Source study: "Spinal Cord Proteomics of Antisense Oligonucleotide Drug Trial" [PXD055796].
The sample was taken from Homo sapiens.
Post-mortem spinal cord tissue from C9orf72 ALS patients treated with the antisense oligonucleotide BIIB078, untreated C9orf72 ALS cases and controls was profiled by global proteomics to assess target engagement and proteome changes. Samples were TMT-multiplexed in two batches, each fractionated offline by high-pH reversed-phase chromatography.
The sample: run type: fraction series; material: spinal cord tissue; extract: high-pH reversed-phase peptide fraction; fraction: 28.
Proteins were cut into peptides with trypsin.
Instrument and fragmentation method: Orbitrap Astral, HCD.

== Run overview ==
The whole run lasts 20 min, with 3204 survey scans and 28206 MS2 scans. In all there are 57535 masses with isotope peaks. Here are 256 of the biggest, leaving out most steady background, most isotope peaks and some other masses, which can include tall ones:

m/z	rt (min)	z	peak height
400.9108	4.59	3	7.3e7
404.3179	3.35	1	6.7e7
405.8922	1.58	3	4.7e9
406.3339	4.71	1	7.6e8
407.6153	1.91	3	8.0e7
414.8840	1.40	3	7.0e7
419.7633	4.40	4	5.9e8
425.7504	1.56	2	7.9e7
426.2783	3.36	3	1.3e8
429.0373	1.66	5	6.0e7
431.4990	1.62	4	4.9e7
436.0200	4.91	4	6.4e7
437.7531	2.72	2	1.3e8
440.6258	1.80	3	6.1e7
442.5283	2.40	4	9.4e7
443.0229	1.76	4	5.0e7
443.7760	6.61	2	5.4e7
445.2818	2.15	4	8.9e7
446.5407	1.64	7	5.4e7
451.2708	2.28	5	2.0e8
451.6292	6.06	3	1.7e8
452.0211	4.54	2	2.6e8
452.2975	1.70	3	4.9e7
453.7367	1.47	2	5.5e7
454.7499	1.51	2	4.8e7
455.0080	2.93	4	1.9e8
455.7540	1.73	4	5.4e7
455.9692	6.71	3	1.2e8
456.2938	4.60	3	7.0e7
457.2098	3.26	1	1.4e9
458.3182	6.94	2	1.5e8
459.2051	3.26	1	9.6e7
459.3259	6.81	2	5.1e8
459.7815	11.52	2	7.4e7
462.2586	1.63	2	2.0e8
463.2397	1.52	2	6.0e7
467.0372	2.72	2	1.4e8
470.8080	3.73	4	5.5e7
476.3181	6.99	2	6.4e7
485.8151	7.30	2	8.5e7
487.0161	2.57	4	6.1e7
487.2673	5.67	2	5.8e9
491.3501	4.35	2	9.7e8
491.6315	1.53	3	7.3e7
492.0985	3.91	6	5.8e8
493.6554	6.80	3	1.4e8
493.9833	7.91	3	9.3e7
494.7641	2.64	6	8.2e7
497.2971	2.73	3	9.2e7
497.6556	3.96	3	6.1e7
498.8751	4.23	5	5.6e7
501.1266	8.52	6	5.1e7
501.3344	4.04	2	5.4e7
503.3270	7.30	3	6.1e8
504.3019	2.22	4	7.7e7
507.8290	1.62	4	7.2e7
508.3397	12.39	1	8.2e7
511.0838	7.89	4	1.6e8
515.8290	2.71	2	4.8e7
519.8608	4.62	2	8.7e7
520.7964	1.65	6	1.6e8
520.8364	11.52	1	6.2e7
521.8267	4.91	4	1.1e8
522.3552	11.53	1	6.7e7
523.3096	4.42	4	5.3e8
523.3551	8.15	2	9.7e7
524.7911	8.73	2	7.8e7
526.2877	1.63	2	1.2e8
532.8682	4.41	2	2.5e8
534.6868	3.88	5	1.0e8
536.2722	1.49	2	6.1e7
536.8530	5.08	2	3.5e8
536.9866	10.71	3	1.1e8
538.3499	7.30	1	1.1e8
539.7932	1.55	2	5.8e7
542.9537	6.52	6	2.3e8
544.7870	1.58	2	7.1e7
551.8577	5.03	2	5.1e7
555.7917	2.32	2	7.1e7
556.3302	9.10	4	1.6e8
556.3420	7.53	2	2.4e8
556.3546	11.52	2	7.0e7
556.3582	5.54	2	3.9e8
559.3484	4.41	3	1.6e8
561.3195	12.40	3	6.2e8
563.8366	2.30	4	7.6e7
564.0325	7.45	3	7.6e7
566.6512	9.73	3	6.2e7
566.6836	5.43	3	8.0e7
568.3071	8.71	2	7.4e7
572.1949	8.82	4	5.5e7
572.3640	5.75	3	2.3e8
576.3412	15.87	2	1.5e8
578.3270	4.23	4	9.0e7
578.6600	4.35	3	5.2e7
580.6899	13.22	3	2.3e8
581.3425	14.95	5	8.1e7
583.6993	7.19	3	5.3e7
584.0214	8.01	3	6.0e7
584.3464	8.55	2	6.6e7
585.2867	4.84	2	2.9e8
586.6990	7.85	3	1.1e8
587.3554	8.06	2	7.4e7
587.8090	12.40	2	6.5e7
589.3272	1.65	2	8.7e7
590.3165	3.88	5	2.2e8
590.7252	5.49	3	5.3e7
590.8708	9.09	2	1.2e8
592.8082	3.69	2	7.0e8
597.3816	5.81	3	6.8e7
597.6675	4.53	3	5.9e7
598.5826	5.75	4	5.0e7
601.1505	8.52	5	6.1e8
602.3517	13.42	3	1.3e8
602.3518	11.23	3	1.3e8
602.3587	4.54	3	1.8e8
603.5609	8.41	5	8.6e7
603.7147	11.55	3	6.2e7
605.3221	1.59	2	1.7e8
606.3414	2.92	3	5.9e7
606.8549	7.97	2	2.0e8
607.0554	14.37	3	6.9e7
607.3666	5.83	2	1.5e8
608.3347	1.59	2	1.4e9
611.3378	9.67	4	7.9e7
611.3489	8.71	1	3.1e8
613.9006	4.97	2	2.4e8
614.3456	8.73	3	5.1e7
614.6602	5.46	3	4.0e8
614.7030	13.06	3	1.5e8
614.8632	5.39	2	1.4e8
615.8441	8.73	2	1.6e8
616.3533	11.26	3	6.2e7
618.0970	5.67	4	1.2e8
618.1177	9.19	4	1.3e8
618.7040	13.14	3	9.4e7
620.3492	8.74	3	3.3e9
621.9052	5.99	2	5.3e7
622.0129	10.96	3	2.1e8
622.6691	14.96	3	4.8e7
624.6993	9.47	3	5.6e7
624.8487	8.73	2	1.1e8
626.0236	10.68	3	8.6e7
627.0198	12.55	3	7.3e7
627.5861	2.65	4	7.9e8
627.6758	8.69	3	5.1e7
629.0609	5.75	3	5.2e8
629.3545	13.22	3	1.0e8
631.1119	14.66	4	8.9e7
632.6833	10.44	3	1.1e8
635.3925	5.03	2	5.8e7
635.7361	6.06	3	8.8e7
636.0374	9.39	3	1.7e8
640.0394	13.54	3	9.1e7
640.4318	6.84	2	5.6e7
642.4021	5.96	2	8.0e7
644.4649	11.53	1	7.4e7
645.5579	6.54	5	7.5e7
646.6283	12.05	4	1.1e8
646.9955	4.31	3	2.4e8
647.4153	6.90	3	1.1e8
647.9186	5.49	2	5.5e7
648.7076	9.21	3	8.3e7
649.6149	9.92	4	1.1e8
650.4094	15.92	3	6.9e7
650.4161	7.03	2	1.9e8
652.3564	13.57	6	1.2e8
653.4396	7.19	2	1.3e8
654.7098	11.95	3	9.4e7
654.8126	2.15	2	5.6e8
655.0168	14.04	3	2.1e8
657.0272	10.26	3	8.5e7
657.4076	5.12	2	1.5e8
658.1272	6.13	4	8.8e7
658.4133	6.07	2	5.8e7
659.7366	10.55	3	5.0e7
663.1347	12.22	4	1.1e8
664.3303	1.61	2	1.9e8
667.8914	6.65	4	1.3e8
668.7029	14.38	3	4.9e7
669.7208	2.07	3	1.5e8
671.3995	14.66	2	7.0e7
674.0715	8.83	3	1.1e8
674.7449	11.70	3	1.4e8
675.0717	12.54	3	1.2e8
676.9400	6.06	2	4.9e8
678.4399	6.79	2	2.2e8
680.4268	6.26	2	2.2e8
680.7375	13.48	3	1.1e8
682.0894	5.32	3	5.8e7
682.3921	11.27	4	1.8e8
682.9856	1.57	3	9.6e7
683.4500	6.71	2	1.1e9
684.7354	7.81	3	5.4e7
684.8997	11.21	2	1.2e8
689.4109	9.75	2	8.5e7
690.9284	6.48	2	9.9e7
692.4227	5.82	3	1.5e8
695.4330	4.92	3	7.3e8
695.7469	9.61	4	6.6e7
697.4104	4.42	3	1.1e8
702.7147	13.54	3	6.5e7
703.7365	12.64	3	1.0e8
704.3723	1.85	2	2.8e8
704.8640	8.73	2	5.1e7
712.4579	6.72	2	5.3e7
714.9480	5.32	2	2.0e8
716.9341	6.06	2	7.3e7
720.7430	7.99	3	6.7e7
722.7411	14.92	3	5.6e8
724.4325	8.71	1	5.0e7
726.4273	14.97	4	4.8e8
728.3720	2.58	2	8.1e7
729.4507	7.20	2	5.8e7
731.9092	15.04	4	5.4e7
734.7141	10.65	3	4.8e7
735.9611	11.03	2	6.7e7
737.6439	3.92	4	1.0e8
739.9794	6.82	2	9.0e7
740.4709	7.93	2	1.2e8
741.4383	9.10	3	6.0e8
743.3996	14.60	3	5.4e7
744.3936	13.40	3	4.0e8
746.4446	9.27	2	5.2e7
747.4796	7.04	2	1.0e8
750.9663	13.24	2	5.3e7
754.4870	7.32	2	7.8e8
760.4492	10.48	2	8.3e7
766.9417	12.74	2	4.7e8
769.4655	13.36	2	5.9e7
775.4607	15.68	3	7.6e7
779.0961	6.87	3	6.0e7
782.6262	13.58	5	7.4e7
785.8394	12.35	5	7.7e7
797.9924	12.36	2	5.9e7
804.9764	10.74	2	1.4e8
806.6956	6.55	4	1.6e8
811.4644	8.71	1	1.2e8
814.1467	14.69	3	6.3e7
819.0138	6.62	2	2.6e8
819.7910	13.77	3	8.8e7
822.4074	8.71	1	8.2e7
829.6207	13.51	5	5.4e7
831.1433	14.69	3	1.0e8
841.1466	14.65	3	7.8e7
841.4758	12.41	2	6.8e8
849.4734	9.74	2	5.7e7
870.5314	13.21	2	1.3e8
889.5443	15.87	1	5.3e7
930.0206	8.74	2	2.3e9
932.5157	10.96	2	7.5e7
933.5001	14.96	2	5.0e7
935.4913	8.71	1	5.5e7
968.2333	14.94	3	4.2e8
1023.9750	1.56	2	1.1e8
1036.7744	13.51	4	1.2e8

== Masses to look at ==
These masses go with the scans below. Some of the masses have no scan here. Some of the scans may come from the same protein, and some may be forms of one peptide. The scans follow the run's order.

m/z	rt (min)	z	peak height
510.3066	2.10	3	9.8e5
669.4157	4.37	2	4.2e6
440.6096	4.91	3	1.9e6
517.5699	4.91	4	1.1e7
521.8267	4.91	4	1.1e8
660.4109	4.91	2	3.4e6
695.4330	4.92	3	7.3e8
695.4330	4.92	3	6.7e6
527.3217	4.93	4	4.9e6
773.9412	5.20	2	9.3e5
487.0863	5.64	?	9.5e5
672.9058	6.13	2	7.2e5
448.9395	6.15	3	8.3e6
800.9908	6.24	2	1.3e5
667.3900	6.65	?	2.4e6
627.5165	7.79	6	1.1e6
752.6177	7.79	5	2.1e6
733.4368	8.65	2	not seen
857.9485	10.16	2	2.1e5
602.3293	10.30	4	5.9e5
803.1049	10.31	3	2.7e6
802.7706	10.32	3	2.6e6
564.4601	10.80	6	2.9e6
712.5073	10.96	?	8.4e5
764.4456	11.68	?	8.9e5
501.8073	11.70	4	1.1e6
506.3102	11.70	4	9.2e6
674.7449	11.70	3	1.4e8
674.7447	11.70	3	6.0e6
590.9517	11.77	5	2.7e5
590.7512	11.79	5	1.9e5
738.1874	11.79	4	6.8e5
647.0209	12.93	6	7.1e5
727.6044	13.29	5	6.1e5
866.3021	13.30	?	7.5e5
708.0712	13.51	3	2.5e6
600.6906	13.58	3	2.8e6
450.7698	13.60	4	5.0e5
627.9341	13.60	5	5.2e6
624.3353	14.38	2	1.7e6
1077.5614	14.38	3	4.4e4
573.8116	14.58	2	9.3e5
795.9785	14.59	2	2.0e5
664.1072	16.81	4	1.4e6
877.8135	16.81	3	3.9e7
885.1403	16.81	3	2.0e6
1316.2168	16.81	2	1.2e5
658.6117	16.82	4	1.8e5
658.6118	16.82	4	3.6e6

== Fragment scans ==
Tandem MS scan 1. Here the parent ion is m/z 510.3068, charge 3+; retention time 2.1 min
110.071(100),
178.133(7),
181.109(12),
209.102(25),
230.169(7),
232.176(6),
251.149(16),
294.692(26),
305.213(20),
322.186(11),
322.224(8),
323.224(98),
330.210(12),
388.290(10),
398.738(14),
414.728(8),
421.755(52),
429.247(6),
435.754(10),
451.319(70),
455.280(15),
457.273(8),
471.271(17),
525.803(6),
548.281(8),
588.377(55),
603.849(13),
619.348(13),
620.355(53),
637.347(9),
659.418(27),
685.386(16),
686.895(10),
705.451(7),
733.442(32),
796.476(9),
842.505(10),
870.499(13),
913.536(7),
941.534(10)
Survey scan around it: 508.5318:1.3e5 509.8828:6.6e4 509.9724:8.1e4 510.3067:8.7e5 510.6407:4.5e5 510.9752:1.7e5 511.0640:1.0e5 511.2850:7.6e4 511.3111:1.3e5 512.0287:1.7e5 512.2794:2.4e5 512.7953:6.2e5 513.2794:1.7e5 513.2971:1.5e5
Labelled peaks:
y1: 451.319
y2: 588.377
y2++: 294.692
y3: 659.418
y3++: 330.210
y4: 796.476
y4++: 398.738
y5++: 455.280
b3: 620.355
b4: 733.442
b5: 870.499
b5++: 435.754
b6: 941.534
b6++: 471.271
a5: 842.505
a6: 913.536
internal-HA-CO: 181.109
internal-HA: 209.102
internal-LH: 251.149
internal-LHA: 322.186
immonium H: 110.071
whole tag: 305.213
Interpretation: (+304.21)-LSDLHAHK(+304.21) (secure, 98%)

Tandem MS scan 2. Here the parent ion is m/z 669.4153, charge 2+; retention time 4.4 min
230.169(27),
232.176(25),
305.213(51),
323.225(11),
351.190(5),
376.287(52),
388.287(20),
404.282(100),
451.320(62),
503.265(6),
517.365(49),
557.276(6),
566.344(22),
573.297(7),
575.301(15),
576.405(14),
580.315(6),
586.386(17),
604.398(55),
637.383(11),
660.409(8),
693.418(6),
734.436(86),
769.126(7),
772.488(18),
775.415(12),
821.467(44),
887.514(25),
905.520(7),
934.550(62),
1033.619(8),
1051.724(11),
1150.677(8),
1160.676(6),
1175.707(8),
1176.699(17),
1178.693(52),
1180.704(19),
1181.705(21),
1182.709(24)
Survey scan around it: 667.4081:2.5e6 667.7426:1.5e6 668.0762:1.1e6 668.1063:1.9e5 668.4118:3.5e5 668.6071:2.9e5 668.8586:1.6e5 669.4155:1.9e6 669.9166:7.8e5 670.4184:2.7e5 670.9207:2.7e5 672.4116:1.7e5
Labelled peaks:
y1: 451.320
y2: 566.344
y3: 637.383
y4: 734.436
y5: 821.467
y6: 934.550
b1: 404.282
b2: 517.365
b3: 604.398
b5: 772.488
b6: 887.514
b3-H2O: 586.386
a1: 376.287
a3: 576.405
p-H2O++: 660.409
whole tag: 305.213
Interpretation: (+304.21)-VLSPADK(+304.21) (secure, 99%)

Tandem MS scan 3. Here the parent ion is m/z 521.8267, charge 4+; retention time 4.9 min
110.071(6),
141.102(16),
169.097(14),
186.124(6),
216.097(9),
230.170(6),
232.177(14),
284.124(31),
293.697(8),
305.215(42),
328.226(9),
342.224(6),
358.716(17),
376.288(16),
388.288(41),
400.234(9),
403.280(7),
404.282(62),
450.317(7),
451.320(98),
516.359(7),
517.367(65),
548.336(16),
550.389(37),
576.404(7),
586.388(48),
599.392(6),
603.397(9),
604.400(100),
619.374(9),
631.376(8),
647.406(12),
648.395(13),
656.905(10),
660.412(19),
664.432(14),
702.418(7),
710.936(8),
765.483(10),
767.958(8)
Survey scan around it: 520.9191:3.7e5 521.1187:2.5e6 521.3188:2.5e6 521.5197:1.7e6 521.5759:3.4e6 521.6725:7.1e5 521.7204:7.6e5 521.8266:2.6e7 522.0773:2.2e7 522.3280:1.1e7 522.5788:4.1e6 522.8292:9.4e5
Against scan 2, the neutral mass is about 746.46 Da heavier. The peaks in common include that scan's b1, b2, b3 and y1.
Labelled peaks:
y1: 451.320
y2: 550.389
y3: 664.432
y4: 765.483
y5++: 599.392
y6++: 656.905
b1: 404.282
b2: 517.367
b3: 604.400
b7++: 660.412
b8++: 710.936
b9++: 767.958
y3-NH3: 647.406
y6-NH3++: 648.395
b3-H2O: 586.388
b8-NH3++: 702.418
a1: 376.288
a3: 576.404
internal-PA-CO: 141.102
internal-PA: 169.097
internal-TN: 216.097
internal-PAD: 284.124
internal-DK(+304.21): 548.336
internal-ADK(+304.21): 619.374
whole tag: 305.215
Interpretation: (+304.21)-VLSPADK(+304.21)TNVK(+304.21) (secure, 99%)

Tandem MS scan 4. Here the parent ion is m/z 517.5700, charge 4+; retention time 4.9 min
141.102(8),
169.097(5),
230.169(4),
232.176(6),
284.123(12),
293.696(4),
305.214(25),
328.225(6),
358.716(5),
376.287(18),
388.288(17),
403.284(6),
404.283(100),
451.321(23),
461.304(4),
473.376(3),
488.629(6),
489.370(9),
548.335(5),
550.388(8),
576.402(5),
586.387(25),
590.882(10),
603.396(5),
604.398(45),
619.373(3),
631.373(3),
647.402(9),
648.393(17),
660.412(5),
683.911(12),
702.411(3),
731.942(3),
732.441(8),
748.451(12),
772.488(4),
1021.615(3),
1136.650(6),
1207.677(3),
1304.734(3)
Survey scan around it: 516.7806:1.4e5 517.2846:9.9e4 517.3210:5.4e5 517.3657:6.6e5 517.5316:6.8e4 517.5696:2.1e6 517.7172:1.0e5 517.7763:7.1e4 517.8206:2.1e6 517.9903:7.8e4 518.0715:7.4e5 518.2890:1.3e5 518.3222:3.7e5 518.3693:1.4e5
Relative to scan 3, the neutral mass is about 17.03 Da lighter. The peaks in common include scan 3's b1, b3, b7++, y1 and y2. Moved by the same mass, divided by the ion's charge: scan 3's y3 to 647.402, y4 to 748.451, y5++ to 590.882, y6++ to 648.393.
Labelled peaks:
y1: 451.321
y2: 550.388
y3: 647.402
y4: 748.451
y5++: 590.882
y6++: 648.393
y7++: 683.911
y8++: 732.441
y8+++: 488.629
b1: 404.283
b3: 604.398
b5: 772.488
b7++: 660.412
b3-H2O: 586.387
a1: 376.287
a2: 489.370
a3: 576.402
internal-PA-CO: 141.102
internal-PA: 169.097
internal-PAD: 284.123
internal-DK(+304.21): 548.335
internal-ADK(+304.21): 619.373
internal-K(+304.21)TN(-17.03): 631.373
whole tag: 305.214
Interpretation: (+304.21)-VLSPADK(+304.21)TN(-17.03)VK(+304.21) (favoured, 75%)

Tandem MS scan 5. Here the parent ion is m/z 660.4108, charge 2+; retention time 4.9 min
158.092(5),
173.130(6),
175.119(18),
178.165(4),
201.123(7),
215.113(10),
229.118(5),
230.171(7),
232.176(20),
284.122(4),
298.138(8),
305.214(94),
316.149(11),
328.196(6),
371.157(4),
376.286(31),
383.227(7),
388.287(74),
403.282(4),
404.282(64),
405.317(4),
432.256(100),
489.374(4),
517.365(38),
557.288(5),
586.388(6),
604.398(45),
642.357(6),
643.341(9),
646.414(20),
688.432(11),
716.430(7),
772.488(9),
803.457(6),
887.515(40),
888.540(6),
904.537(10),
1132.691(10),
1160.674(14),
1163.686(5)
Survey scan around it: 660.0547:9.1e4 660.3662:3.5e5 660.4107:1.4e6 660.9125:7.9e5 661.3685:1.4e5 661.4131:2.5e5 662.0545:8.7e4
Relative to scan 2, this peptide measures about 18.01 Da lighter. Recurring here: that scan's b1, b2, b3 and b5. Moved by the same mass: scan 2's y4 to 716.430, y5 to 803.457.
Labelled peaks:
y4: 716.430
y5: 803.457
b1: 404.282
b2: 517.365
b3: 604.398
b5: 772.488
b3-H2O: 586.388
a1: 376.286
a2: 489.374
whole tag: 305.214
Interpretation: (+304.21)-VLSPAD(-18.01)K(+304.21) (probable, 90%)

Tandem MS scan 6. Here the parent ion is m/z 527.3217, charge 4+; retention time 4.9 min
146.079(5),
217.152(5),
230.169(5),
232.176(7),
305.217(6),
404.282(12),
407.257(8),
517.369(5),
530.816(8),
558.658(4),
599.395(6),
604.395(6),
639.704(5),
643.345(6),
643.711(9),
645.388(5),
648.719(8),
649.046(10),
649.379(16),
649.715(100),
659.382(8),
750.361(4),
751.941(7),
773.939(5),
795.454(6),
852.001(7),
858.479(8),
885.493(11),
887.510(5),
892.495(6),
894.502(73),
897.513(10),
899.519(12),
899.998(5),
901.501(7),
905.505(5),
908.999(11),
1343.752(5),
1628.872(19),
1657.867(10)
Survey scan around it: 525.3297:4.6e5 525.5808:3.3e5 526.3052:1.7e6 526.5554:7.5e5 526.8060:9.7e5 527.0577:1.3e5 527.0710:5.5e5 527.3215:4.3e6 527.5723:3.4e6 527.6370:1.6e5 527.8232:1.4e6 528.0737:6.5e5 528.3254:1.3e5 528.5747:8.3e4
Labelled peaks:
y5++: 599.395
y8++: 751.941
y9++: 795.454
y10++: 852.001
b1: 404.282
b2: 517.369
b3: 604.395
y6-NH3++: 659.382
whole tag: 305.217
Interpretation: (+304.21)-VLSPADK(+304.21)TNVK(+304.21) + a sodium ion in place of a proton (+21.982 Da) (site open) (uncertain, 40%)

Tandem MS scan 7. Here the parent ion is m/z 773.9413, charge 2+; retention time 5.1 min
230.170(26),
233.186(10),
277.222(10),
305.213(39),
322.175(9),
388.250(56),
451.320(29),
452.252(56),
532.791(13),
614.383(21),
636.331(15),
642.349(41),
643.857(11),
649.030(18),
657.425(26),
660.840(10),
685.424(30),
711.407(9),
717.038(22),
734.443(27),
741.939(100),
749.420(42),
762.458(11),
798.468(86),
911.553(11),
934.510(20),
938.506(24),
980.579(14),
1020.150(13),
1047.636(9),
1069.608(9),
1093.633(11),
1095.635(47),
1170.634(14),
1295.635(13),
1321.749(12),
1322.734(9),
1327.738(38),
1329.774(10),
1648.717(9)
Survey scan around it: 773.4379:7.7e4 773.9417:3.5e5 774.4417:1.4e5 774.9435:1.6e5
Labelled peaks:
y1: 451.320
y2: 614.383
y4: 798.468
y5: 911.553
y7: 1095.635
b1: 452.252
b3: 636.331
b4: 749.420
y6-H2O: 980.579
b4-CH4SO: 685.424
p-CH4SO++: 741.939
whole tag: 305.213
Interpretation: (+304.21)-M(+15.99)PSLPSYK(+304.21) (secure, 99%)

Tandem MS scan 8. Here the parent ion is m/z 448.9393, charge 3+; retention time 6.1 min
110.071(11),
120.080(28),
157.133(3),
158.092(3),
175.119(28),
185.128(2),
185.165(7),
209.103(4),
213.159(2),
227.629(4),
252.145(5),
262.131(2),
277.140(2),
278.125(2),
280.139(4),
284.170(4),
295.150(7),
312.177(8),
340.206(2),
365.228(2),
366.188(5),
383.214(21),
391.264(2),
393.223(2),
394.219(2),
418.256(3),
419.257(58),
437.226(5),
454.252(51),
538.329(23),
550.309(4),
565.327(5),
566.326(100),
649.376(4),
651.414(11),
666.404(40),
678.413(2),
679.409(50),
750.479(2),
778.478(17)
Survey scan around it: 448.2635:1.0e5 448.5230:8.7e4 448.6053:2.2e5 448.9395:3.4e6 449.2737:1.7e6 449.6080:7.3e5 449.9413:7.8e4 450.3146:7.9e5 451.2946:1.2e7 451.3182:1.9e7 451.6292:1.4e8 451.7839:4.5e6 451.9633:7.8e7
Labelled peaks:
y1: 175.119
y2: 312.177
y3: 383.214
y4: 454.252
y4++: 227.629
y5++: 284.170
y6: 666.404
b1: 419.257
b2: 566.326
b3: 679.409
b4: 778.478
y1-NH3: 158.092
y2-NH3: 295.150
y3-NH3: 366.188
y4-NH3: 437.226
y5-NH3: 550.309
y6-NH3: 649.376
a1: 391.264
a2: 538.329
a3: 651.414
a4: 750.479
internal-LA-CO: 157.133
internal-LA: 185.128
internal-LV-CO: 185.165
internal-AH: 209.103
internal-LV: 213.159
internal-AAH: 280.139
internal-LAAH: 393.223
immonium H: 110.071
immonium F: 120.080
Interpretation: (+304.21)-NFLVLAAHR (secure, 99%)

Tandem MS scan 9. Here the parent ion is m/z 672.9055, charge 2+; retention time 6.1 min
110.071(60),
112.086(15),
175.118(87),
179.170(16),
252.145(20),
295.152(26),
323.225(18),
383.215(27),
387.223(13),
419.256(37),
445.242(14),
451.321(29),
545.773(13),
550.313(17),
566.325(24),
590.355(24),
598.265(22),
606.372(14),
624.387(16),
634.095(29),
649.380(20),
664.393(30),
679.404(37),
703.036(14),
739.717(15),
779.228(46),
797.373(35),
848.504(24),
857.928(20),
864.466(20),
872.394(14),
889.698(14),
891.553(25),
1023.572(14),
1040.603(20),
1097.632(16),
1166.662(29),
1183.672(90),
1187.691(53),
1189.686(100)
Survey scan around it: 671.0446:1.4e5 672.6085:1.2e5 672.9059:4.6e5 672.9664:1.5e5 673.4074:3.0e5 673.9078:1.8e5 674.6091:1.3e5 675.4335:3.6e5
The same neutral mass as scan 8, at another charge and at about the same time. The peaks in common include scan 8's b1, b2, b3, y1 and y3.
Labelled peaks:
y1: 175.118
y3: 383.215
b1: 419.256
b2: 566.325
b3: 679.404
b5: 891.553
y2-NH3: 295.152
y5-NH3: 550.313
y6-NH3: 649.380
p-NH3++: 664.393
immonium H: 110.071
immonium R-NH3: 112.086
Interpretation: (+304.21)-NFLVLAAHR (secure, 99%)

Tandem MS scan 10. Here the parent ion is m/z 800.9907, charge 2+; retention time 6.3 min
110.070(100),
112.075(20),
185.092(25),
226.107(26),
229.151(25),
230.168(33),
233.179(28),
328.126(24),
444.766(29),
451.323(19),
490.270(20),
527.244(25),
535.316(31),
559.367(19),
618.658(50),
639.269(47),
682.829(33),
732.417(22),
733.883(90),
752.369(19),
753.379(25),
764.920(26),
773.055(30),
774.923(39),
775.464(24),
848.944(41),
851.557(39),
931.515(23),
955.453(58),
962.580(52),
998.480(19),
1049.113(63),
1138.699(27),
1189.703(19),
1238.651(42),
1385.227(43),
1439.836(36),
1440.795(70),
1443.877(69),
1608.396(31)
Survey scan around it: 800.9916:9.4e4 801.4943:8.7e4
Labelled peaks:
y1: 451.323
y5: 851.557
y8: 1138.699
b7: 962.580
b5-H2O: 732.417
Interpretation: (+304.21)-ASVSTVLTSK(+304.21) (uncertain, 55%)

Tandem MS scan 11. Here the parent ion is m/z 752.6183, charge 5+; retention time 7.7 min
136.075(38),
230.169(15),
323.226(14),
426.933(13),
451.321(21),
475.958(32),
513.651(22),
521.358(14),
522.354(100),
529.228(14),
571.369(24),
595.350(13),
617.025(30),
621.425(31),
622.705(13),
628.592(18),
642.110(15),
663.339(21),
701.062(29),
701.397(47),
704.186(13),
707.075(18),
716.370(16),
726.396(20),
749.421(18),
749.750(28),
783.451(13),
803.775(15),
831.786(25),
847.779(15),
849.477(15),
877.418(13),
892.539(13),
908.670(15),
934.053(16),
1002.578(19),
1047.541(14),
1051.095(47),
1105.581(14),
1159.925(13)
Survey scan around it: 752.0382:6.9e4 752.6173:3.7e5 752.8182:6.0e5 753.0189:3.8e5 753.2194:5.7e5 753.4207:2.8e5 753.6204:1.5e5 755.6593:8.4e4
Labelled peaks:
y1: 451.321
y2: 522.354
y3: 621.425
b5++: 571.369
b6+++: 426.933
b7+++: 475.958
b8+++: 513.651
b11++: 892.539
b11+++: 595.350
b14+++: 707.075
b15+++: 749.750
b12-H2O++: 934.053
b14-H2O++: 1051.095
immonium Y: 136.075
Interpretation: (+304.21)-GK(+304.21)PIHHFLGTSTFSQYTVVDENAVAK(+304.21) (probable, 90%)

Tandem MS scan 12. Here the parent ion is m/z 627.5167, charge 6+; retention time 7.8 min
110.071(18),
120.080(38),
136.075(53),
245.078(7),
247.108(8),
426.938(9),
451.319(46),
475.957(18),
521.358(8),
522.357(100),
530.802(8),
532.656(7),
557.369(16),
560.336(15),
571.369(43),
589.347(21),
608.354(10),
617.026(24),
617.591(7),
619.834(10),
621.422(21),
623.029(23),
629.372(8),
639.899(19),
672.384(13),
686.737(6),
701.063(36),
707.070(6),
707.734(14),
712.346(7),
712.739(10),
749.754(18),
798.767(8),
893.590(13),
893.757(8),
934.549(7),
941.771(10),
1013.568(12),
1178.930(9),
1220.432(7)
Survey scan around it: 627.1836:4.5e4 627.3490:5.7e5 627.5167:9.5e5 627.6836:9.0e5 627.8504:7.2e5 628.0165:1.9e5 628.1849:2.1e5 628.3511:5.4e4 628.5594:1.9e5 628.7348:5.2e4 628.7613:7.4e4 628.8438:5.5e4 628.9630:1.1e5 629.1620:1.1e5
Labelled peaks:
y1: 451.319
y2: 522.357
y3: 621.422
b5++: 571.369
b6++: 639.899
b6+++: 426.938
b7+++: 475.957
b9+++: 532.656
b14+++: 707.070
b15+++: 749.754
internal-DE: 245.078
immonium H: 110.071
immonium F: 120.080
immonium Y: 136.075
Interpretation: (+304.21)-GK(+304.21)PIHHFLGTSTFSQYTVVDENAVAK(+304.21) selected as M+1 (probable, 90%)

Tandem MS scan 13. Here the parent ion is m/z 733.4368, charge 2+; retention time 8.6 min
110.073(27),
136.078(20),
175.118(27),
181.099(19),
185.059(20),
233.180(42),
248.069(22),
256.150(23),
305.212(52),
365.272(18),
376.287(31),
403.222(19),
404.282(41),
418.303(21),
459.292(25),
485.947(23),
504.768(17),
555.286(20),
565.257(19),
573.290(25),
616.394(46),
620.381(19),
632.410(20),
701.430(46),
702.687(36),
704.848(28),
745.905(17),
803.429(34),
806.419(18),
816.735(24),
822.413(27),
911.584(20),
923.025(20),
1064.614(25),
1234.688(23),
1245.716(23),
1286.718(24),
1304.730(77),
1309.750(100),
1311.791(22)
Labelled peaks:
y1: 175.118
y9: 1064.614
b3: 616.394
b6-H2O: 911.584
immonium Y: 136.078
whole tag: 305.212
Interpretation: (+304.21)-PTIILSAYQR (uncertain, 50%)

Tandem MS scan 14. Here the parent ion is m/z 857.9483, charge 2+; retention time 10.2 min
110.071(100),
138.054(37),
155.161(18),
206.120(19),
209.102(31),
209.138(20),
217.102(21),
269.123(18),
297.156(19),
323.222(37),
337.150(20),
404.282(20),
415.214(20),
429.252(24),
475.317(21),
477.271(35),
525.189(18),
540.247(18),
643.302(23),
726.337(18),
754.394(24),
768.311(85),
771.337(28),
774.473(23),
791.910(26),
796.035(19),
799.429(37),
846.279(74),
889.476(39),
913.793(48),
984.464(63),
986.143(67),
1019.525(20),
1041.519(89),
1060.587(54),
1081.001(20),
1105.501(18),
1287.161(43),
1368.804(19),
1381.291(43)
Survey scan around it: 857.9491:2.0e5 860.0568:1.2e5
Labelled peaks:
y7: 726.337
b1: 404.282
b2: 475.317
b5: 774.473
b8: 1060.587
immonium H: 110.071
Interpretation: (+304.21)-VADALTNAVAHVDD (uncertain, 50%)

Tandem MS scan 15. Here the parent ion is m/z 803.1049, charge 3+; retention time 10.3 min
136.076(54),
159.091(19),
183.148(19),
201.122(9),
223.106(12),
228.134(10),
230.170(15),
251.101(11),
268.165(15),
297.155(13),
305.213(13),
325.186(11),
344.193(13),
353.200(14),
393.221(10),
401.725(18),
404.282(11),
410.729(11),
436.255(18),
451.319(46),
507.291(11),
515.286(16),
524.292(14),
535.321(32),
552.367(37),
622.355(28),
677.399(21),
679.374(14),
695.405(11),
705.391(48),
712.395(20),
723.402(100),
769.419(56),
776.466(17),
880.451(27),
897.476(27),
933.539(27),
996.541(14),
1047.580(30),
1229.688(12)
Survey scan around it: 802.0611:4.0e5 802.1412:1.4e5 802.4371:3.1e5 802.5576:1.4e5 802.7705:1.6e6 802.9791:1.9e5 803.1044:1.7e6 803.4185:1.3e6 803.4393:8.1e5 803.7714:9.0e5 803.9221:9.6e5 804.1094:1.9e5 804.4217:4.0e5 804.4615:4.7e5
Labelled peaks:
y1: 451.319
y2: 552.367
y3: 712.395
y4: 769.419
y5: 897.476
y6: 996.541
b1: 436.255
b2: 535.321
b3: 622.355
b4: 723.402
b6: 933.539
b8: 1047.580
y5-NH3: 880.451
b4-H2O: 705.391
b10-H2O: 1229.688
a4: 695.405
internal-LS: 201.122
internal-SY-CO: 223.106
internal-VQ: 228.134
internal-SY: 251.101
internal-PIG: 268.165
internal-PIGG: 325.186
immonium Y: 136.076
whole tag: 305.213
Interpretation: (+304.21)-MVSTPIGGLSYVQGC(+57.02)TK(+304.21) selected as M+1 (secure, 99%)

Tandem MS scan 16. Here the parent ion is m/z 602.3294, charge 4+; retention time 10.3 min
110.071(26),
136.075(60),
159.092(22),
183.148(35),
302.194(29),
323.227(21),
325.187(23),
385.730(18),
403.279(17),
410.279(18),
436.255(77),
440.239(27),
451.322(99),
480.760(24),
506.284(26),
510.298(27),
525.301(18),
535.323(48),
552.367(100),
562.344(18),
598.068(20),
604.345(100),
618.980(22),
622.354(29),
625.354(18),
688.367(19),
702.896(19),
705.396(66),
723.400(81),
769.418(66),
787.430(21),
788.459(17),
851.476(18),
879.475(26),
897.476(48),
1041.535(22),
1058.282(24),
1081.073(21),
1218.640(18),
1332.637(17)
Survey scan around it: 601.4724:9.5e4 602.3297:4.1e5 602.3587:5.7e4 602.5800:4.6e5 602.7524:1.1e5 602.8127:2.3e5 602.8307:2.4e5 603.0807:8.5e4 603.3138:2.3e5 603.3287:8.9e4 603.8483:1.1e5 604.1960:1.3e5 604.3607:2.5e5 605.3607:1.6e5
Labelled peaks:
y1: 451.322
y2: 552.367
y4: 769.418
y5: 897.476
b1: 436.255
b2: 535.323
b3: 622.354
b4: 723.400
y5-H2O++: 440.239
b3-H2O: 604.345
b4-H2O: 705.396
p-NH3++++: 598.068
internal-PIGG: 325.187
internal-PIGGLS: 525.301
immonium Y: 136.075
Interpretation: (+304.21)-MVSTPIGGLSYVQGC(+57.02)TK(+304.21) (secure, 99%)

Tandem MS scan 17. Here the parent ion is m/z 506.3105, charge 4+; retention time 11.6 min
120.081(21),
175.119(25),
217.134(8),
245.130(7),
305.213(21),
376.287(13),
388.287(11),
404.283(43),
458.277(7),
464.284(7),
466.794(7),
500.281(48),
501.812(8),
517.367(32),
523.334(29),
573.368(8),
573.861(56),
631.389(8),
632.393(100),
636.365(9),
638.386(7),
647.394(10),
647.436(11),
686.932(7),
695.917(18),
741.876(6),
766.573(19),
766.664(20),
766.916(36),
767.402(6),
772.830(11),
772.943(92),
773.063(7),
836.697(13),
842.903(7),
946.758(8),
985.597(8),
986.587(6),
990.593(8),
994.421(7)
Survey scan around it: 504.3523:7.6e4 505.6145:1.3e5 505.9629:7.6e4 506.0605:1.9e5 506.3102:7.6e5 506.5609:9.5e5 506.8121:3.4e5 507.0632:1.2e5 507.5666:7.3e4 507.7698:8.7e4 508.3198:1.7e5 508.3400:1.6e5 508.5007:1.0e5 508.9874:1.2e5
Labelled peaks:
y1: 175.119
y4: 500.281
y5++: 466.794
y6++: 523.334
y7++: 573.861
y8++: 647.394
y9++: 695.917
y9+++: 464.284
b1: 404.283
b2: 517.367
b3: 632.393
y5-NH3++: 458.277
y8-H2O++: 638.386
a1: 376.287
p-H2O++++: 501.812
internal-PF-CO: 217.134
internal-PF: 245.130
internal-TIK(+304.21): 647.436
immonium F: 120.081
whole tag: 305.213
Interpretation: (+304.21)-VLDPFTIK(+304.21)PLDR (secure, 99%)

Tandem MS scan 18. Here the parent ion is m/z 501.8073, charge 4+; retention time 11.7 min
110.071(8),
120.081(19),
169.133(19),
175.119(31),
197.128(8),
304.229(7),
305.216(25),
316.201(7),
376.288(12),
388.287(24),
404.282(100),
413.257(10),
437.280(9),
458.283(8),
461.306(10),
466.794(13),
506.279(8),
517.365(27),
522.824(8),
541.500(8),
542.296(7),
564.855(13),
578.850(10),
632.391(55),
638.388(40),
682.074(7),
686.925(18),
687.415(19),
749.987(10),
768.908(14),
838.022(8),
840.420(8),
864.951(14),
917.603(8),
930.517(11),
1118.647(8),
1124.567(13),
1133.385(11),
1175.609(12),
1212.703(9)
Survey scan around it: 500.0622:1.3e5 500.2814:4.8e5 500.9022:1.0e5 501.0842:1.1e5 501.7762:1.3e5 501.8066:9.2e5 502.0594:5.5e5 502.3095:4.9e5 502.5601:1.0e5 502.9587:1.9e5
Against scan 17, this peptide measures about 18.01 Da lighter. Recurring here: that scan's b1, b2, b3, y1 and y5++. Moved by the same mass, divided by the ion's charge: scan 17's y7++ to 564.855, y8++ to 638.388, y9+++ to 458.283.
Labelled peaks:
y1: 175.119
y5++: 466.794
y7++: 564.855
y8++: 638.388
y9+++: 458.283
b1: 404.282
b2: 517.365
b3: 632.391
a1: 376.288
internal-T(-18.01)I-CO: 169.133
internal-T(-18.01)I: 197.128
immonium F: 120.081
whole tag: 305.216
Interpretation: (+304.21)-VLDPFT(-18.01)IK(+304.21)PLDR (probable, 85%)

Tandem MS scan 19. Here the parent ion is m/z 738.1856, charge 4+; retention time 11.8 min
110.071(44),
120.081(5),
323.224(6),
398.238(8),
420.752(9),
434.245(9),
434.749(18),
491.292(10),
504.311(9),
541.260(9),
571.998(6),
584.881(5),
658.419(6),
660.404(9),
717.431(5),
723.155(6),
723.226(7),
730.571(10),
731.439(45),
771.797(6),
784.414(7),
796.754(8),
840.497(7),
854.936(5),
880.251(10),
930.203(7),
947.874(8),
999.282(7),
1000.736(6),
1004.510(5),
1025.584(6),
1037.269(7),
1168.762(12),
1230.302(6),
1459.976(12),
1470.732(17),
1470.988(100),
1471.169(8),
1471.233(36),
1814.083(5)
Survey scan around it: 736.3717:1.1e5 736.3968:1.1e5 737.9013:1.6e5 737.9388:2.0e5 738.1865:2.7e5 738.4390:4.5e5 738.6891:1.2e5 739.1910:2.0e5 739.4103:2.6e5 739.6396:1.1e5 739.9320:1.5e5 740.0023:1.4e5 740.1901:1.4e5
Labelled peaks:
y5: 1168.762
y5++: 584.881
y6++: 658.419
b3: 504.311
b5: 660.404
b6: 731.439
b7++: 434.749
b8++: 491.292
internal-PASGLD: 541.260
immonium H: 110.071
immonium F: 120.081
Interpretation: (+304.21)-AGAVGAHLPASGLDIFGDLK(+304.21)K(+304.21) (probable, 90%)

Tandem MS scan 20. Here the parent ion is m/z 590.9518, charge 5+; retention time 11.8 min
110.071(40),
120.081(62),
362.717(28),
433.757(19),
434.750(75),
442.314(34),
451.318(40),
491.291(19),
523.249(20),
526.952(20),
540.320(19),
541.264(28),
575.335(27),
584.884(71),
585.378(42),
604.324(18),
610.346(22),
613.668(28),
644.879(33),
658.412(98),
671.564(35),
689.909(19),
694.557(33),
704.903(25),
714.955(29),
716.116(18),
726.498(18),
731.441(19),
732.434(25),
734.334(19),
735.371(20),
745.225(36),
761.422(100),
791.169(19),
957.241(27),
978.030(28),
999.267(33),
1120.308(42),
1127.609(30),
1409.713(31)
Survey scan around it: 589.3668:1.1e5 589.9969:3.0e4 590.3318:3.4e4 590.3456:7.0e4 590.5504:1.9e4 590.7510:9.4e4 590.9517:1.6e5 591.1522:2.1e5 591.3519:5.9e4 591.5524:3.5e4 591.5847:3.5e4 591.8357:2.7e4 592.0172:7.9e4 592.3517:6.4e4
Labelled peaks:
y1: 451.318
y2++: 442.314
y5++: 584.884
y6++: 658.412
y7++: 714.955
b6: 731.441
b7++: 434.750
b8++: 491.291
b10++: 575.335
b14++: 761.422
internal-PASGLD: 541.264
immonium H: 110.071
immonium F: 120.081
Interpretation: (+304.21)-AGAVGAHLPASGLDIFGDLK(+304.21)K(+304.21) selected as M+1 (probable, 90%)

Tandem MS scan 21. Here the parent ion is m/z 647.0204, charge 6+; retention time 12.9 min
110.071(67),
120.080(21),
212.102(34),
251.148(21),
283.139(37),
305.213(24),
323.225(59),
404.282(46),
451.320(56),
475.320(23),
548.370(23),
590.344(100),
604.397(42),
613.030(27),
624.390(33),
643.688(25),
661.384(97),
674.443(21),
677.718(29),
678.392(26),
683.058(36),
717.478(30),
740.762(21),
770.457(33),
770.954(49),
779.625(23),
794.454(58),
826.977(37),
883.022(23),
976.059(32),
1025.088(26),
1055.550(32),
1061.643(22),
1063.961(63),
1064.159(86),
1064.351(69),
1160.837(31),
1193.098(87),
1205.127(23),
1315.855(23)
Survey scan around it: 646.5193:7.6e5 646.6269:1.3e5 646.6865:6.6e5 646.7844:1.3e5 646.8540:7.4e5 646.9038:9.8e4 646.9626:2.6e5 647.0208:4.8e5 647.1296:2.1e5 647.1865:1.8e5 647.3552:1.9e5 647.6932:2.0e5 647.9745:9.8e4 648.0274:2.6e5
Labelled peaks:
y13++: 883.022
y16+++: 683.058
b1: 404.282
b2: 475.320
b3: 590.344
b4: 661.384
p-NH3^6: 643.688
internal-PNA: 283.139
immonium H: 110.071
whole tag: 305.213
Interpretation: (+304.21)-VADALTNAVAHVDDMPNALSALSDLHAHK(+304.21)LR selected as M+3 (uncertain, 50%); alternatively (+304.21)-VADALTNAVAHVDDMPN(+0.98)ALSALSDLHAHK(+304.21)LR selected as M+2 (outside chance, 5%)

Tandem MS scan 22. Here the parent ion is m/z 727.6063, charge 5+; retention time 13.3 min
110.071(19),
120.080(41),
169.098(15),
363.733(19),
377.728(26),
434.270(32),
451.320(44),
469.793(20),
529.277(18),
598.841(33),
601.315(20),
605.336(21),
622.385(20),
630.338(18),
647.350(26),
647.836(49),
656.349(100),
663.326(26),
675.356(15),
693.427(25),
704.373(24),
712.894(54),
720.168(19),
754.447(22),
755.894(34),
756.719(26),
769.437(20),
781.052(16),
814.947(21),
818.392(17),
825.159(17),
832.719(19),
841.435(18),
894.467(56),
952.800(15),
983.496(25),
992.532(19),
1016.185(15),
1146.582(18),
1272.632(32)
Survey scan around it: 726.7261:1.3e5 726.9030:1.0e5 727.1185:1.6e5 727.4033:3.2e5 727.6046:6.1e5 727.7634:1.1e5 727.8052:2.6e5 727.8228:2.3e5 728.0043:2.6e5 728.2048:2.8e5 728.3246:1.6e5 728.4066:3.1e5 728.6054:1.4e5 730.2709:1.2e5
Labelled peaks:
y1: 451.320
y3: 622.385
y4: 693.427
y9: 1146.582
y10++: 630.338
y15++: 894.467
y17++: 992.532
b4: 754.447
b4++: 377.728
b5++: 434.270
b6++: 469.793
b9++: 598.841
b10++: 656.349
b11++: 712.894
b12++: 769.437
b10-H2O++: 647.350
b10-NH3++: 647.836
b11-NH3++: 704.373
internal-PA: 169.098
internal-PAFNV: 529.277
immonium H: 110.071
immonium F: 120.080
Interpretation: (+304.21)-HIAQLAGNSDLILPVPAFNVIN(+0.98)GGSHAGNK(+304.21) (favoured, 75%)

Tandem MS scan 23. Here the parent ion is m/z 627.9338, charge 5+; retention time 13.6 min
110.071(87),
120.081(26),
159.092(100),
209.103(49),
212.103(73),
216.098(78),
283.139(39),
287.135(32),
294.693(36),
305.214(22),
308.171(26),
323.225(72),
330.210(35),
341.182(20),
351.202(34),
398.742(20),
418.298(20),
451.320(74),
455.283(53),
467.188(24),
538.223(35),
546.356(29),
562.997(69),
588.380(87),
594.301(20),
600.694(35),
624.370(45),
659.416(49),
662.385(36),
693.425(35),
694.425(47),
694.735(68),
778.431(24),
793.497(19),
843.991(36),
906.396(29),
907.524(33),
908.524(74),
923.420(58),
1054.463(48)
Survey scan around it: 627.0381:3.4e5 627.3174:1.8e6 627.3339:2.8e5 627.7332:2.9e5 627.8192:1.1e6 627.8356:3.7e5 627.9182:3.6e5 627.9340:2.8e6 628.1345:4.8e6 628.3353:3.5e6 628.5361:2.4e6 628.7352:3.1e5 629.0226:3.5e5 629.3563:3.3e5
Labelled peaks:
y1: 451.320
y2: 588.380
y2++: 294.693
y3: 659.416
y3++: 330.210
y4++: 398.742
y5++: 455.283
internal-PNA: 283.139
internal-VAH: 308.171
internal-HVDD: 467.188
immonium H: 110.071
whole tag: 305.214
Interpretation: (+304.21)-TNAVAHVDDMPNALSALSDLHAHK(+304.21) (uncertain, 45%)

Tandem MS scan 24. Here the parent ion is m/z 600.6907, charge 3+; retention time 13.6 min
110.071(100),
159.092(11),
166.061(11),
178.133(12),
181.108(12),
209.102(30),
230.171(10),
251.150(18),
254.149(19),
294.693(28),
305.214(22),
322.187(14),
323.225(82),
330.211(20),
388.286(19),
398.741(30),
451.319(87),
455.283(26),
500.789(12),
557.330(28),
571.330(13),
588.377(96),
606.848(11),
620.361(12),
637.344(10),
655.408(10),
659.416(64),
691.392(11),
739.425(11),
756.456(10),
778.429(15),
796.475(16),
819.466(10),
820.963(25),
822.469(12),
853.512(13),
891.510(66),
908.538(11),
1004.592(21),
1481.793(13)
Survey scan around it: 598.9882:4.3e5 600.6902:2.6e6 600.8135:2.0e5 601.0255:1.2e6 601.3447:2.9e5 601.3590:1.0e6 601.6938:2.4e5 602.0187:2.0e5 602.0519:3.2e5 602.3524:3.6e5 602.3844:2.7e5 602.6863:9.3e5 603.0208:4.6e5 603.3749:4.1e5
Against scan 1, this peptide measures about 271.15 Da heavier. Shared peaks include that scan's y1, y2, y2++, y3, y3++, y4, y4++ and y5++. Moved by the same mass, divided by the ion's charge: scan 1's b3 to 891.510 (b6 here), b4 to 1004.592 (b7 here), b5++ to 571.330 (b8++ here), b6++ to 606.848 (b9++ here).
Labelled peaks:
y1: 451.319
y2: 588.377
y2++: 294.693
y3: 659.416
y3++: 330.211
y4: 796.475
y4++: 398.741
y5++: 455.283
b6: 891.510
b7: 1004.592
b8++: 571.330
b9++: 606.848
internal-HA-CO: 181.108
internal-HA: 209.102
internal-LH: 251.150
internal-LHA: 322.187
immonium H: 110.071
whole tag: 305.214
Interpretation: (+304.21)-LSALSDLHAHK(+304.21) (secure, 99%)

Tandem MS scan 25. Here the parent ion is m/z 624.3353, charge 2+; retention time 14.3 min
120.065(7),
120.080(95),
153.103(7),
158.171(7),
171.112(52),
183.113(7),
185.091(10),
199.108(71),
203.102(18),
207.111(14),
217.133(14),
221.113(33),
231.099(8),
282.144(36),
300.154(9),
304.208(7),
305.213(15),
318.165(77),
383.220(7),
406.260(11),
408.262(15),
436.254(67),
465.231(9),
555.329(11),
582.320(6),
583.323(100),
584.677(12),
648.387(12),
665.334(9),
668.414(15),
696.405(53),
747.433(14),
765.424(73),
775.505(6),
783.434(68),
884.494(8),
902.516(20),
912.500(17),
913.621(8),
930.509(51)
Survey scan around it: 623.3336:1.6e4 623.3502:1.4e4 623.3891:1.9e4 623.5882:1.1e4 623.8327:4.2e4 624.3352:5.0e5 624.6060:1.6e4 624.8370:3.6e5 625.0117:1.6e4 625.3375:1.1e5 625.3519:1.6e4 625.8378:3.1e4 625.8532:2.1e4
Labelled peaks:
y1: 120.065
y2: 221.113
y3: 318.165
y4: 465.231
b1: 436.254
b2: 583.323
b3: 696.405
b4: 783.434
b5: 930.509
y2-H2O: 203.102
y3-H2O: 300.154
b4-H2O: 765.424
b5-H2O: 912.500
a1: 408.262
a2: 555.329
a3: 668.414
a5: 902.516
internal-PT-CO: 171.112
internal-PT: 199.108
immonium F: 120.080
whole tag: 305.213
Interpretation: (+304.21)-MFLSFPTT (secure, 99%)

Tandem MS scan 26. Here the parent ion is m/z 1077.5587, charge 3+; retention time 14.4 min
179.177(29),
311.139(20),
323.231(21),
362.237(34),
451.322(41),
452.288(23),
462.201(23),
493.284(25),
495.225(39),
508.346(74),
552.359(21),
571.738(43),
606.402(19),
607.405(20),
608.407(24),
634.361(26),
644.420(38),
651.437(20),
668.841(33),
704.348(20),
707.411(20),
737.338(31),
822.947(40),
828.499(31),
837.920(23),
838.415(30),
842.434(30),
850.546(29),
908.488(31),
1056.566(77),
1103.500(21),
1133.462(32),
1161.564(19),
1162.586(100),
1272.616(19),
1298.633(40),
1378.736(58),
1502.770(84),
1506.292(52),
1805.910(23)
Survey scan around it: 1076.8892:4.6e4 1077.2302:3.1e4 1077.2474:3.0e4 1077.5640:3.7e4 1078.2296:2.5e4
Labelled peaks: -
Interpretation: unidentified

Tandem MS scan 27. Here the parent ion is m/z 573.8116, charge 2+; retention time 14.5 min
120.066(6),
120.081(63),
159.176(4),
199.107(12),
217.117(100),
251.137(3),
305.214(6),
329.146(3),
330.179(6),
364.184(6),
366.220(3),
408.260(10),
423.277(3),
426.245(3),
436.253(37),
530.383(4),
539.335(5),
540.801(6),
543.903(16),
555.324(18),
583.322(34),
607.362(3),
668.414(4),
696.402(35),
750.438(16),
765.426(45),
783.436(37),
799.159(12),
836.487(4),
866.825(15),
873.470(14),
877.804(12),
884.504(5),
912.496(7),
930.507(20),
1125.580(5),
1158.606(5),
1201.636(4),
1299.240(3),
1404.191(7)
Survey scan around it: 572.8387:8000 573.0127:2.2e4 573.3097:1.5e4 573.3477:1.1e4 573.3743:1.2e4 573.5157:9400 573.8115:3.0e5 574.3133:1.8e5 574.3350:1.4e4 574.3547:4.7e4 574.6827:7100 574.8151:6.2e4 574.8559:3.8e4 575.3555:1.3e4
Relative to scan 25, the neutral mass is about 101.05 Da lighter. The peaks in common include that scan's b1, b2, b3, b4, b5 and y1. Moved by the same mass: scan 25's y3 to 217.117 (y2 here), y4 to 364.184 (y3 here).
Labelled peaks:
y1: 120.066
y2: 217.117
y3: 364.184
b1: 436.253
b2: 583.322
b3: 696.402
b4: 783.436
b5: 930.507
y2-H2O: 199.107
b4-H2O: 765.426
b5-H2O: 912.496
a1: 408.260
a2: 555.324
a3: 668.414
immonium F: 120.081
whole tag: 305.214
Interpretation: (+304.21)-MFLSFPT (secure, 99%)

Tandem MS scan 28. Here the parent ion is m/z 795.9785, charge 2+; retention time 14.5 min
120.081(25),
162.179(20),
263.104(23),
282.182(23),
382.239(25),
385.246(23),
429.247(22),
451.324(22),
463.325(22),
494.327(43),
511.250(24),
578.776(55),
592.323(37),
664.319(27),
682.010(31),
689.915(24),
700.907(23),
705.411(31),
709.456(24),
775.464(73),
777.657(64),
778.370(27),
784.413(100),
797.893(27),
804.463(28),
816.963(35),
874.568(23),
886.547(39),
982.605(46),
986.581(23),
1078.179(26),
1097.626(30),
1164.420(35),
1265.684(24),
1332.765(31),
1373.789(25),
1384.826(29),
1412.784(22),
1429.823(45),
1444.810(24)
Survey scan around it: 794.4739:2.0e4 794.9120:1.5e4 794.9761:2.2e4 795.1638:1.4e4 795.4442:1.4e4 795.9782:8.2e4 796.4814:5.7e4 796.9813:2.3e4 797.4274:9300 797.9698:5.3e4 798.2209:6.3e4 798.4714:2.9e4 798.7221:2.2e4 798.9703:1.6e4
Labelled peaks:
y8: 886.547
b3: 592.323
b4: 705.411
b7: 986.581
y9-NH3: 982.605
y10-NH3: 1097.626
immonium F: 120.081
Interpretation: (+304.21)-TADIPALFLLGR (probable, 90%)

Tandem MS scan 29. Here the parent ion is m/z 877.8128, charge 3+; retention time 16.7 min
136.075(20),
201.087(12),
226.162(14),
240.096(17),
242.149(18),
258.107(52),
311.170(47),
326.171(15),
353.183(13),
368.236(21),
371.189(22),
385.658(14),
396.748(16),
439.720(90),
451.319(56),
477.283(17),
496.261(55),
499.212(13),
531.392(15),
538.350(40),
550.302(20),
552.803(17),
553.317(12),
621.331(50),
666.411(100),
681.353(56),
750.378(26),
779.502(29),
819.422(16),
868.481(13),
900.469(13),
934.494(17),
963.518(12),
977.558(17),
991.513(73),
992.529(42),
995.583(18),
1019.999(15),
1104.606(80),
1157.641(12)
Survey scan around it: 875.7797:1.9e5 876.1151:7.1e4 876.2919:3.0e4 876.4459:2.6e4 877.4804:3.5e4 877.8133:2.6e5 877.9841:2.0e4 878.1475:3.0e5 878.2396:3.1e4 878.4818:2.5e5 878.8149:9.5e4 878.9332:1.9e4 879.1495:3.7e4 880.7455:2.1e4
Labelled peaks:
y1: 451.319
y1++: 226.162
y2: 538.350
y3: 666.411
y4: 779.502
y7: 1157.641
b2: 550.302
b3: 621.331
b4: 750.378
b6: 991.513
b7: 1104.606
y6-NH3: 977.558
a6: 963.518
internal-AE: 201.087
internal-EQ-H2O: 240.096
internal-QI: 242.149
internal-EQ: 258.107
internal-EQI-H2O: 353.183
internal-EQI: 371.189
immonium Y: 136.075
Interpretation: (+304.21)-NMAEQIIQEIYSQIQSK(+304.21) (secure, 99%)

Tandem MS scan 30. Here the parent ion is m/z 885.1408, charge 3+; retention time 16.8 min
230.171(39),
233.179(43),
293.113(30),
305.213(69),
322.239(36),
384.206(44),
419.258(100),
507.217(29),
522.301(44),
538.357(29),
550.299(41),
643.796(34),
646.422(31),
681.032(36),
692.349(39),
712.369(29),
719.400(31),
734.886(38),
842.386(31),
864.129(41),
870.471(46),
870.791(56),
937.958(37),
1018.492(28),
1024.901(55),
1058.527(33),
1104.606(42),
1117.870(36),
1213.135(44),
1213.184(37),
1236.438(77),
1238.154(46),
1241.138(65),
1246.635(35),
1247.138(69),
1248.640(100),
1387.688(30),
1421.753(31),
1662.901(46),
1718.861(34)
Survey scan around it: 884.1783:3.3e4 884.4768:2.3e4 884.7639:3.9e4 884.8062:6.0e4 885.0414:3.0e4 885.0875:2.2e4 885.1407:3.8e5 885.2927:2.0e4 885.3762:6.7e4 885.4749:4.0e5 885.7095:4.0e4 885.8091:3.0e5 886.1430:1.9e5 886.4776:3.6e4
Labelled peaks:
y2: 538.357
y9: 1421.753
y11: 1662.901
b1: 419.258
b2: 550.299
b7: 1104.606
a2: 522.301
whole tag: 305.213
Interpretation: (+304.21)-NMAEQIIQEIYSQIQSK(+304.21) + a sodium ion in place of a proton (+21.982 Da) (site open) (outside chance, 30%)

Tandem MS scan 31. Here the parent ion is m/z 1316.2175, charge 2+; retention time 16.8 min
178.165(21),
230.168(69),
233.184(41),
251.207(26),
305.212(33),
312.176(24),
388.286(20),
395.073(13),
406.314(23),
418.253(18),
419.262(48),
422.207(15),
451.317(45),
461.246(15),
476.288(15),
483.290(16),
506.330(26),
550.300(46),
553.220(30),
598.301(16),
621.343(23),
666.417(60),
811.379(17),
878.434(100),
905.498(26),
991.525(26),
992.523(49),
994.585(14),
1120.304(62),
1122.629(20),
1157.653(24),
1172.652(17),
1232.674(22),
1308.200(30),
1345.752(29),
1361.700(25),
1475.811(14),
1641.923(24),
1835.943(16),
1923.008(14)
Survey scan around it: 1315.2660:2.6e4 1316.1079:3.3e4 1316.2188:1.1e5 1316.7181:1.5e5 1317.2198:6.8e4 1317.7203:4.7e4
The same neutral mass as scan 29, at another charge and at about the same time. Recurring here: that scan's b2, b3, b6, y1, y3 and y7.
Labelled peaks:
y1: 451.317
y3: 666.417
y6: 994.585
y7: 1157.653
b1: 419.262
b2: 550.300
b3: 621.343
b5: 878.434
b6: 991.525
b8: 1232.674
b9: 1361.700
b13-NH3: 1835.943
Interpretation: (+304.21)-NMAEQIIQEIYSQIQSK(+304.21) (secure, 99%)

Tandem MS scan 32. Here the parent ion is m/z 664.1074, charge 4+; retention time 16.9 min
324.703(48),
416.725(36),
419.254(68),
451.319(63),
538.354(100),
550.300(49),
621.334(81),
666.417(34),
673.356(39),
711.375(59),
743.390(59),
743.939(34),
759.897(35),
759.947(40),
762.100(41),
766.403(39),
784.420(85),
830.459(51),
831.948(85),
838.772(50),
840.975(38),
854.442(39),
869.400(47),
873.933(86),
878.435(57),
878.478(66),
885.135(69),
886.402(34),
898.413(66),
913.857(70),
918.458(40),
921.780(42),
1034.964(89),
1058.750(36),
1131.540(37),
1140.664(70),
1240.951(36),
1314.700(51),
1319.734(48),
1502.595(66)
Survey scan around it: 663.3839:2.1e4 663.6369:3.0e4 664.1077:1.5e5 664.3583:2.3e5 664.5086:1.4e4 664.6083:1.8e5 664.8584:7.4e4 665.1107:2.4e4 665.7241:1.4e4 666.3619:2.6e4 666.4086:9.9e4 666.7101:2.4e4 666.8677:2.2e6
Compared with scan 31, this peptide measures about 21.98 Da heavier. Recurring here: that scan's b1, b2, b3, b5, y1 and y3.
Labelled peaks:
y1: 451.319
y2: 538.354
y3: 666.417
y9++: 711.375
y11++: 831.948
b1: 419.254
b2: 550.300
b3: 621.334
b5: 878.435
y3-H2O++: 324.703
y10-H2O++: 766.403
p+++: 885.135
Interpretation: (+304.21)-NMAEQIIQEIYSQIQSK(+304.21) + a sodium ion in place of a proton (+21.982 Da) (site open) (probable, 90%)

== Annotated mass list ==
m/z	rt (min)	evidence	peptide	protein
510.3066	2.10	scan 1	(+304.21)-LSDLHAHK(+304.21)	HBA1 (or a close relative)
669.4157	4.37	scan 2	(+304.21)-VLSPADK(+304.21)	HBA1 (or a close relative)
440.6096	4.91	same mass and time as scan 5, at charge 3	(+304.21)-VLSPAD(-18.01)K(+304.21)	HBA1 (or a close relative)
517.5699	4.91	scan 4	(+304.21)-VLSPADK(+304.21)TN(-17.03)VK(+304.21) (uncertain)	HBA1 (or a close relative), if the peptide is right
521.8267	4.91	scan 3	(+304.21)-VLSPADK(+304.21)TNVK(+304.21)	HBA1 (or a close relative)
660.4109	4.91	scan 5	(+304.21)-VLSPAD(-18.01)K(+304.21)	HBA1 (or a close relative)
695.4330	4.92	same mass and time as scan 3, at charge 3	(+304.21)-VLSPADK(+304.21)TNVK(+304.21)	HBA1 (or a close relative)
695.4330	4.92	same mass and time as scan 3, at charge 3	(+304.21)-VLSPADK(+304.21)TNVK(+304.21)	HBA1 (or a close relative)
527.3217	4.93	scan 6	(+304.21)-VLSPADK(+304.21)TNVK(+304.21) and a sodium ion in place of a proton (+21.982 Da), position not fixed by the fragments (only a guess)	HBA1 (or a close relative), if the peptide is right
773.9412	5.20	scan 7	(+304.21)-M(+15.99)PSLPSYK(+304.21)	TKT
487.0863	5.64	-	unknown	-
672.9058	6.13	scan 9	(+304.21)-NFLVLAAHR	ATG7
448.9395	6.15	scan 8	(+304.21)-NFLVLAAHR	ATG7
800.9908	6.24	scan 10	(+304.21)-ASVSTVLTSK(+304.21) (uncertain)	HBA1 (or a close relative), if the peptide is right
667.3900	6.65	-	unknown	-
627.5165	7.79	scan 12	(+304.21)-GK(+304.21)PIHHFLGTSTFSQYTVVDENAVAK(+304.21) selected as M+1	ADH1B
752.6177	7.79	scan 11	(+304.21)-GK(+304.21)PIHHFLGTSTFSQYTVVDENAVAK(+304.21)	ADH1B
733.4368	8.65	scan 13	(+304.21)-PTIILSAYQR (only a guess)	NUP88, if the peptide is right
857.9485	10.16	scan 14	(+304.21)-VADALTNAVAHVDD (only a guess)	HBA1 (or a close relative), if the peptide is right
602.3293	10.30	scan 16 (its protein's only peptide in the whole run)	(+304.21)-MVSTPIGGLSYVQGC(+57.02)TK(+304.21)	ACSF2 (rests on one peptide)
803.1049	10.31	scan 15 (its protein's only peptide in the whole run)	(+304.21)-MVSTPIGGLSYVQGC(+57.02)TK(+304.21) selected as M+1	ACSF2 (rests on one peptide)
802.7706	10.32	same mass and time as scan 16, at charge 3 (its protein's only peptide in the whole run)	(+304.21)-MVSTPIGGLSYVQGC(+57.02)TK(+304.21)	ACSF2 (rests on one peptide)
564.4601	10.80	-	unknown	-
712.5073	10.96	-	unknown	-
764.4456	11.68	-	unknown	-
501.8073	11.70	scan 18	(+304.21)-VLDPFT(-18.01)IK(+304.21)PLDR	TKT
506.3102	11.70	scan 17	(+304.21)-VLDPFTIK(+304.21)PLDR	TKT
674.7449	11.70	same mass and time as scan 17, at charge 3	(+304.21)-VLDPFTIK(+304.21)PLDR	TKT
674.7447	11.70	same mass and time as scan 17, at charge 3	(+304.21)-VLDPFTIK(+304.21)PLDR	TKT
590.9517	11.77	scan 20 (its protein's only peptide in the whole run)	(+304.21)-AGAVGAHLPASGLDIFGDLK(+304.21)K(+304.21) selected as M+1	SEC11C (rests on one peptide)
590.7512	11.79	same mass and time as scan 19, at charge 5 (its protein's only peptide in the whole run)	(+304.21)-AGAVGAHLPASGLDIFGDLK(+304.21)K(+304.21)	SEC11C (rests on one peptide)
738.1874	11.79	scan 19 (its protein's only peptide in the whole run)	(+304.21)-AGAVGAHLPASGLDIFGDLK(+304.21)K(+304.21)	SEC11C (rests on one peptide)
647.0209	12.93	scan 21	(+304.21)-VADALTNAVAHVDDMPNALSALSDLHAHK(+304.21)LR selected as M+3 (uncertain)	HBA1 (or a close relative), if the peptide is right
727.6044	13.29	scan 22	(+304.21)-HIAQLAGNSDLILPVPAFNVIN(+0.98)GGSHAGNK(+304.21) (uncertain)	ENO2, if the peptide is right
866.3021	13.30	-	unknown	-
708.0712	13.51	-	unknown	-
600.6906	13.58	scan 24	(+304.21)-LSALSDLHAHK(+304.21)	HBA1 (or a close relative)
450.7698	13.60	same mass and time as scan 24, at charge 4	(+304.21)-LSALSDLHAHK(+304.21)	HBA1 (or a close relative)
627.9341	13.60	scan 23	(+304.21)-TNAVAHVDDMPNALSALSDLHAHK(+304.21) (only a guess)	HBA1 (or a close relative), if the peptide is right
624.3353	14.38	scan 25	(+304.21)-MFLSFPTT	HBA1 (or a close relative)
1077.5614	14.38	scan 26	unknown	-
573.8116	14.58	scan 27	(+304.21)-MFLSFPT	HBA1 (or a close relative)
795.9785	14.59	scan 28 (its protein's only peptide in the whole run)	(+304.21)-TADIPALFLLGR	PRADC1 (rests on one peptide)
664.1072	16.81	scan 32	(+304.21)-NMAEQIIQEIYSQIQSK(+304.21) with a sodium ion in place of a proton (+21.982 Da); the site is not settled	TKT
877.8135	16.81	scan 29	(+304.21)-NMAEQIIQEIYSQIQSK(+304.21)	TKT
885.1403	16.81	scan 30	(+304.21)-NMAEQIIQEIYSQIQSK(+304.21) and a sodium ion in place of a proton (+21.982 Da), position not fixed by the fragments (only a guess)	TKT, if the peptide is right
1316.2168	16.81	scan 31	(+304.21)-NMAEQIIQEIYSQIQSK(+304.21)	TKT
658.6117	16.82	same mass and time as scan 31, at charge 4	(+304.21)-NMAEQIIQEIYSQIQSK(+304.21)	TKT
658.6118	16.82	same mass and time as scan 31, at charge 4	(+304.21)-NMAEQIIQEIYSQIQSK(+304.21)	TKT

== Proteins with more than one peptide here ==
- Scans 1, 2, 3, 5, 24, 25 and 27: 6 peptides of Hemoglobin subunit alpha (HBA1, P69905). These scans cover residues 2-12, 33-40 and 81-91 of its 142 residues. Scans 4, 6, 10, 14, 21 and 23 may belong here too.
- Scans 7, 17, 18, 29, 31 and 32: 3 peptides of Transketolase (TKT, P29401). These scans cover residues 265-281, 303-310 and 531-542 of its 623 residues. Scan 30 may belong here too.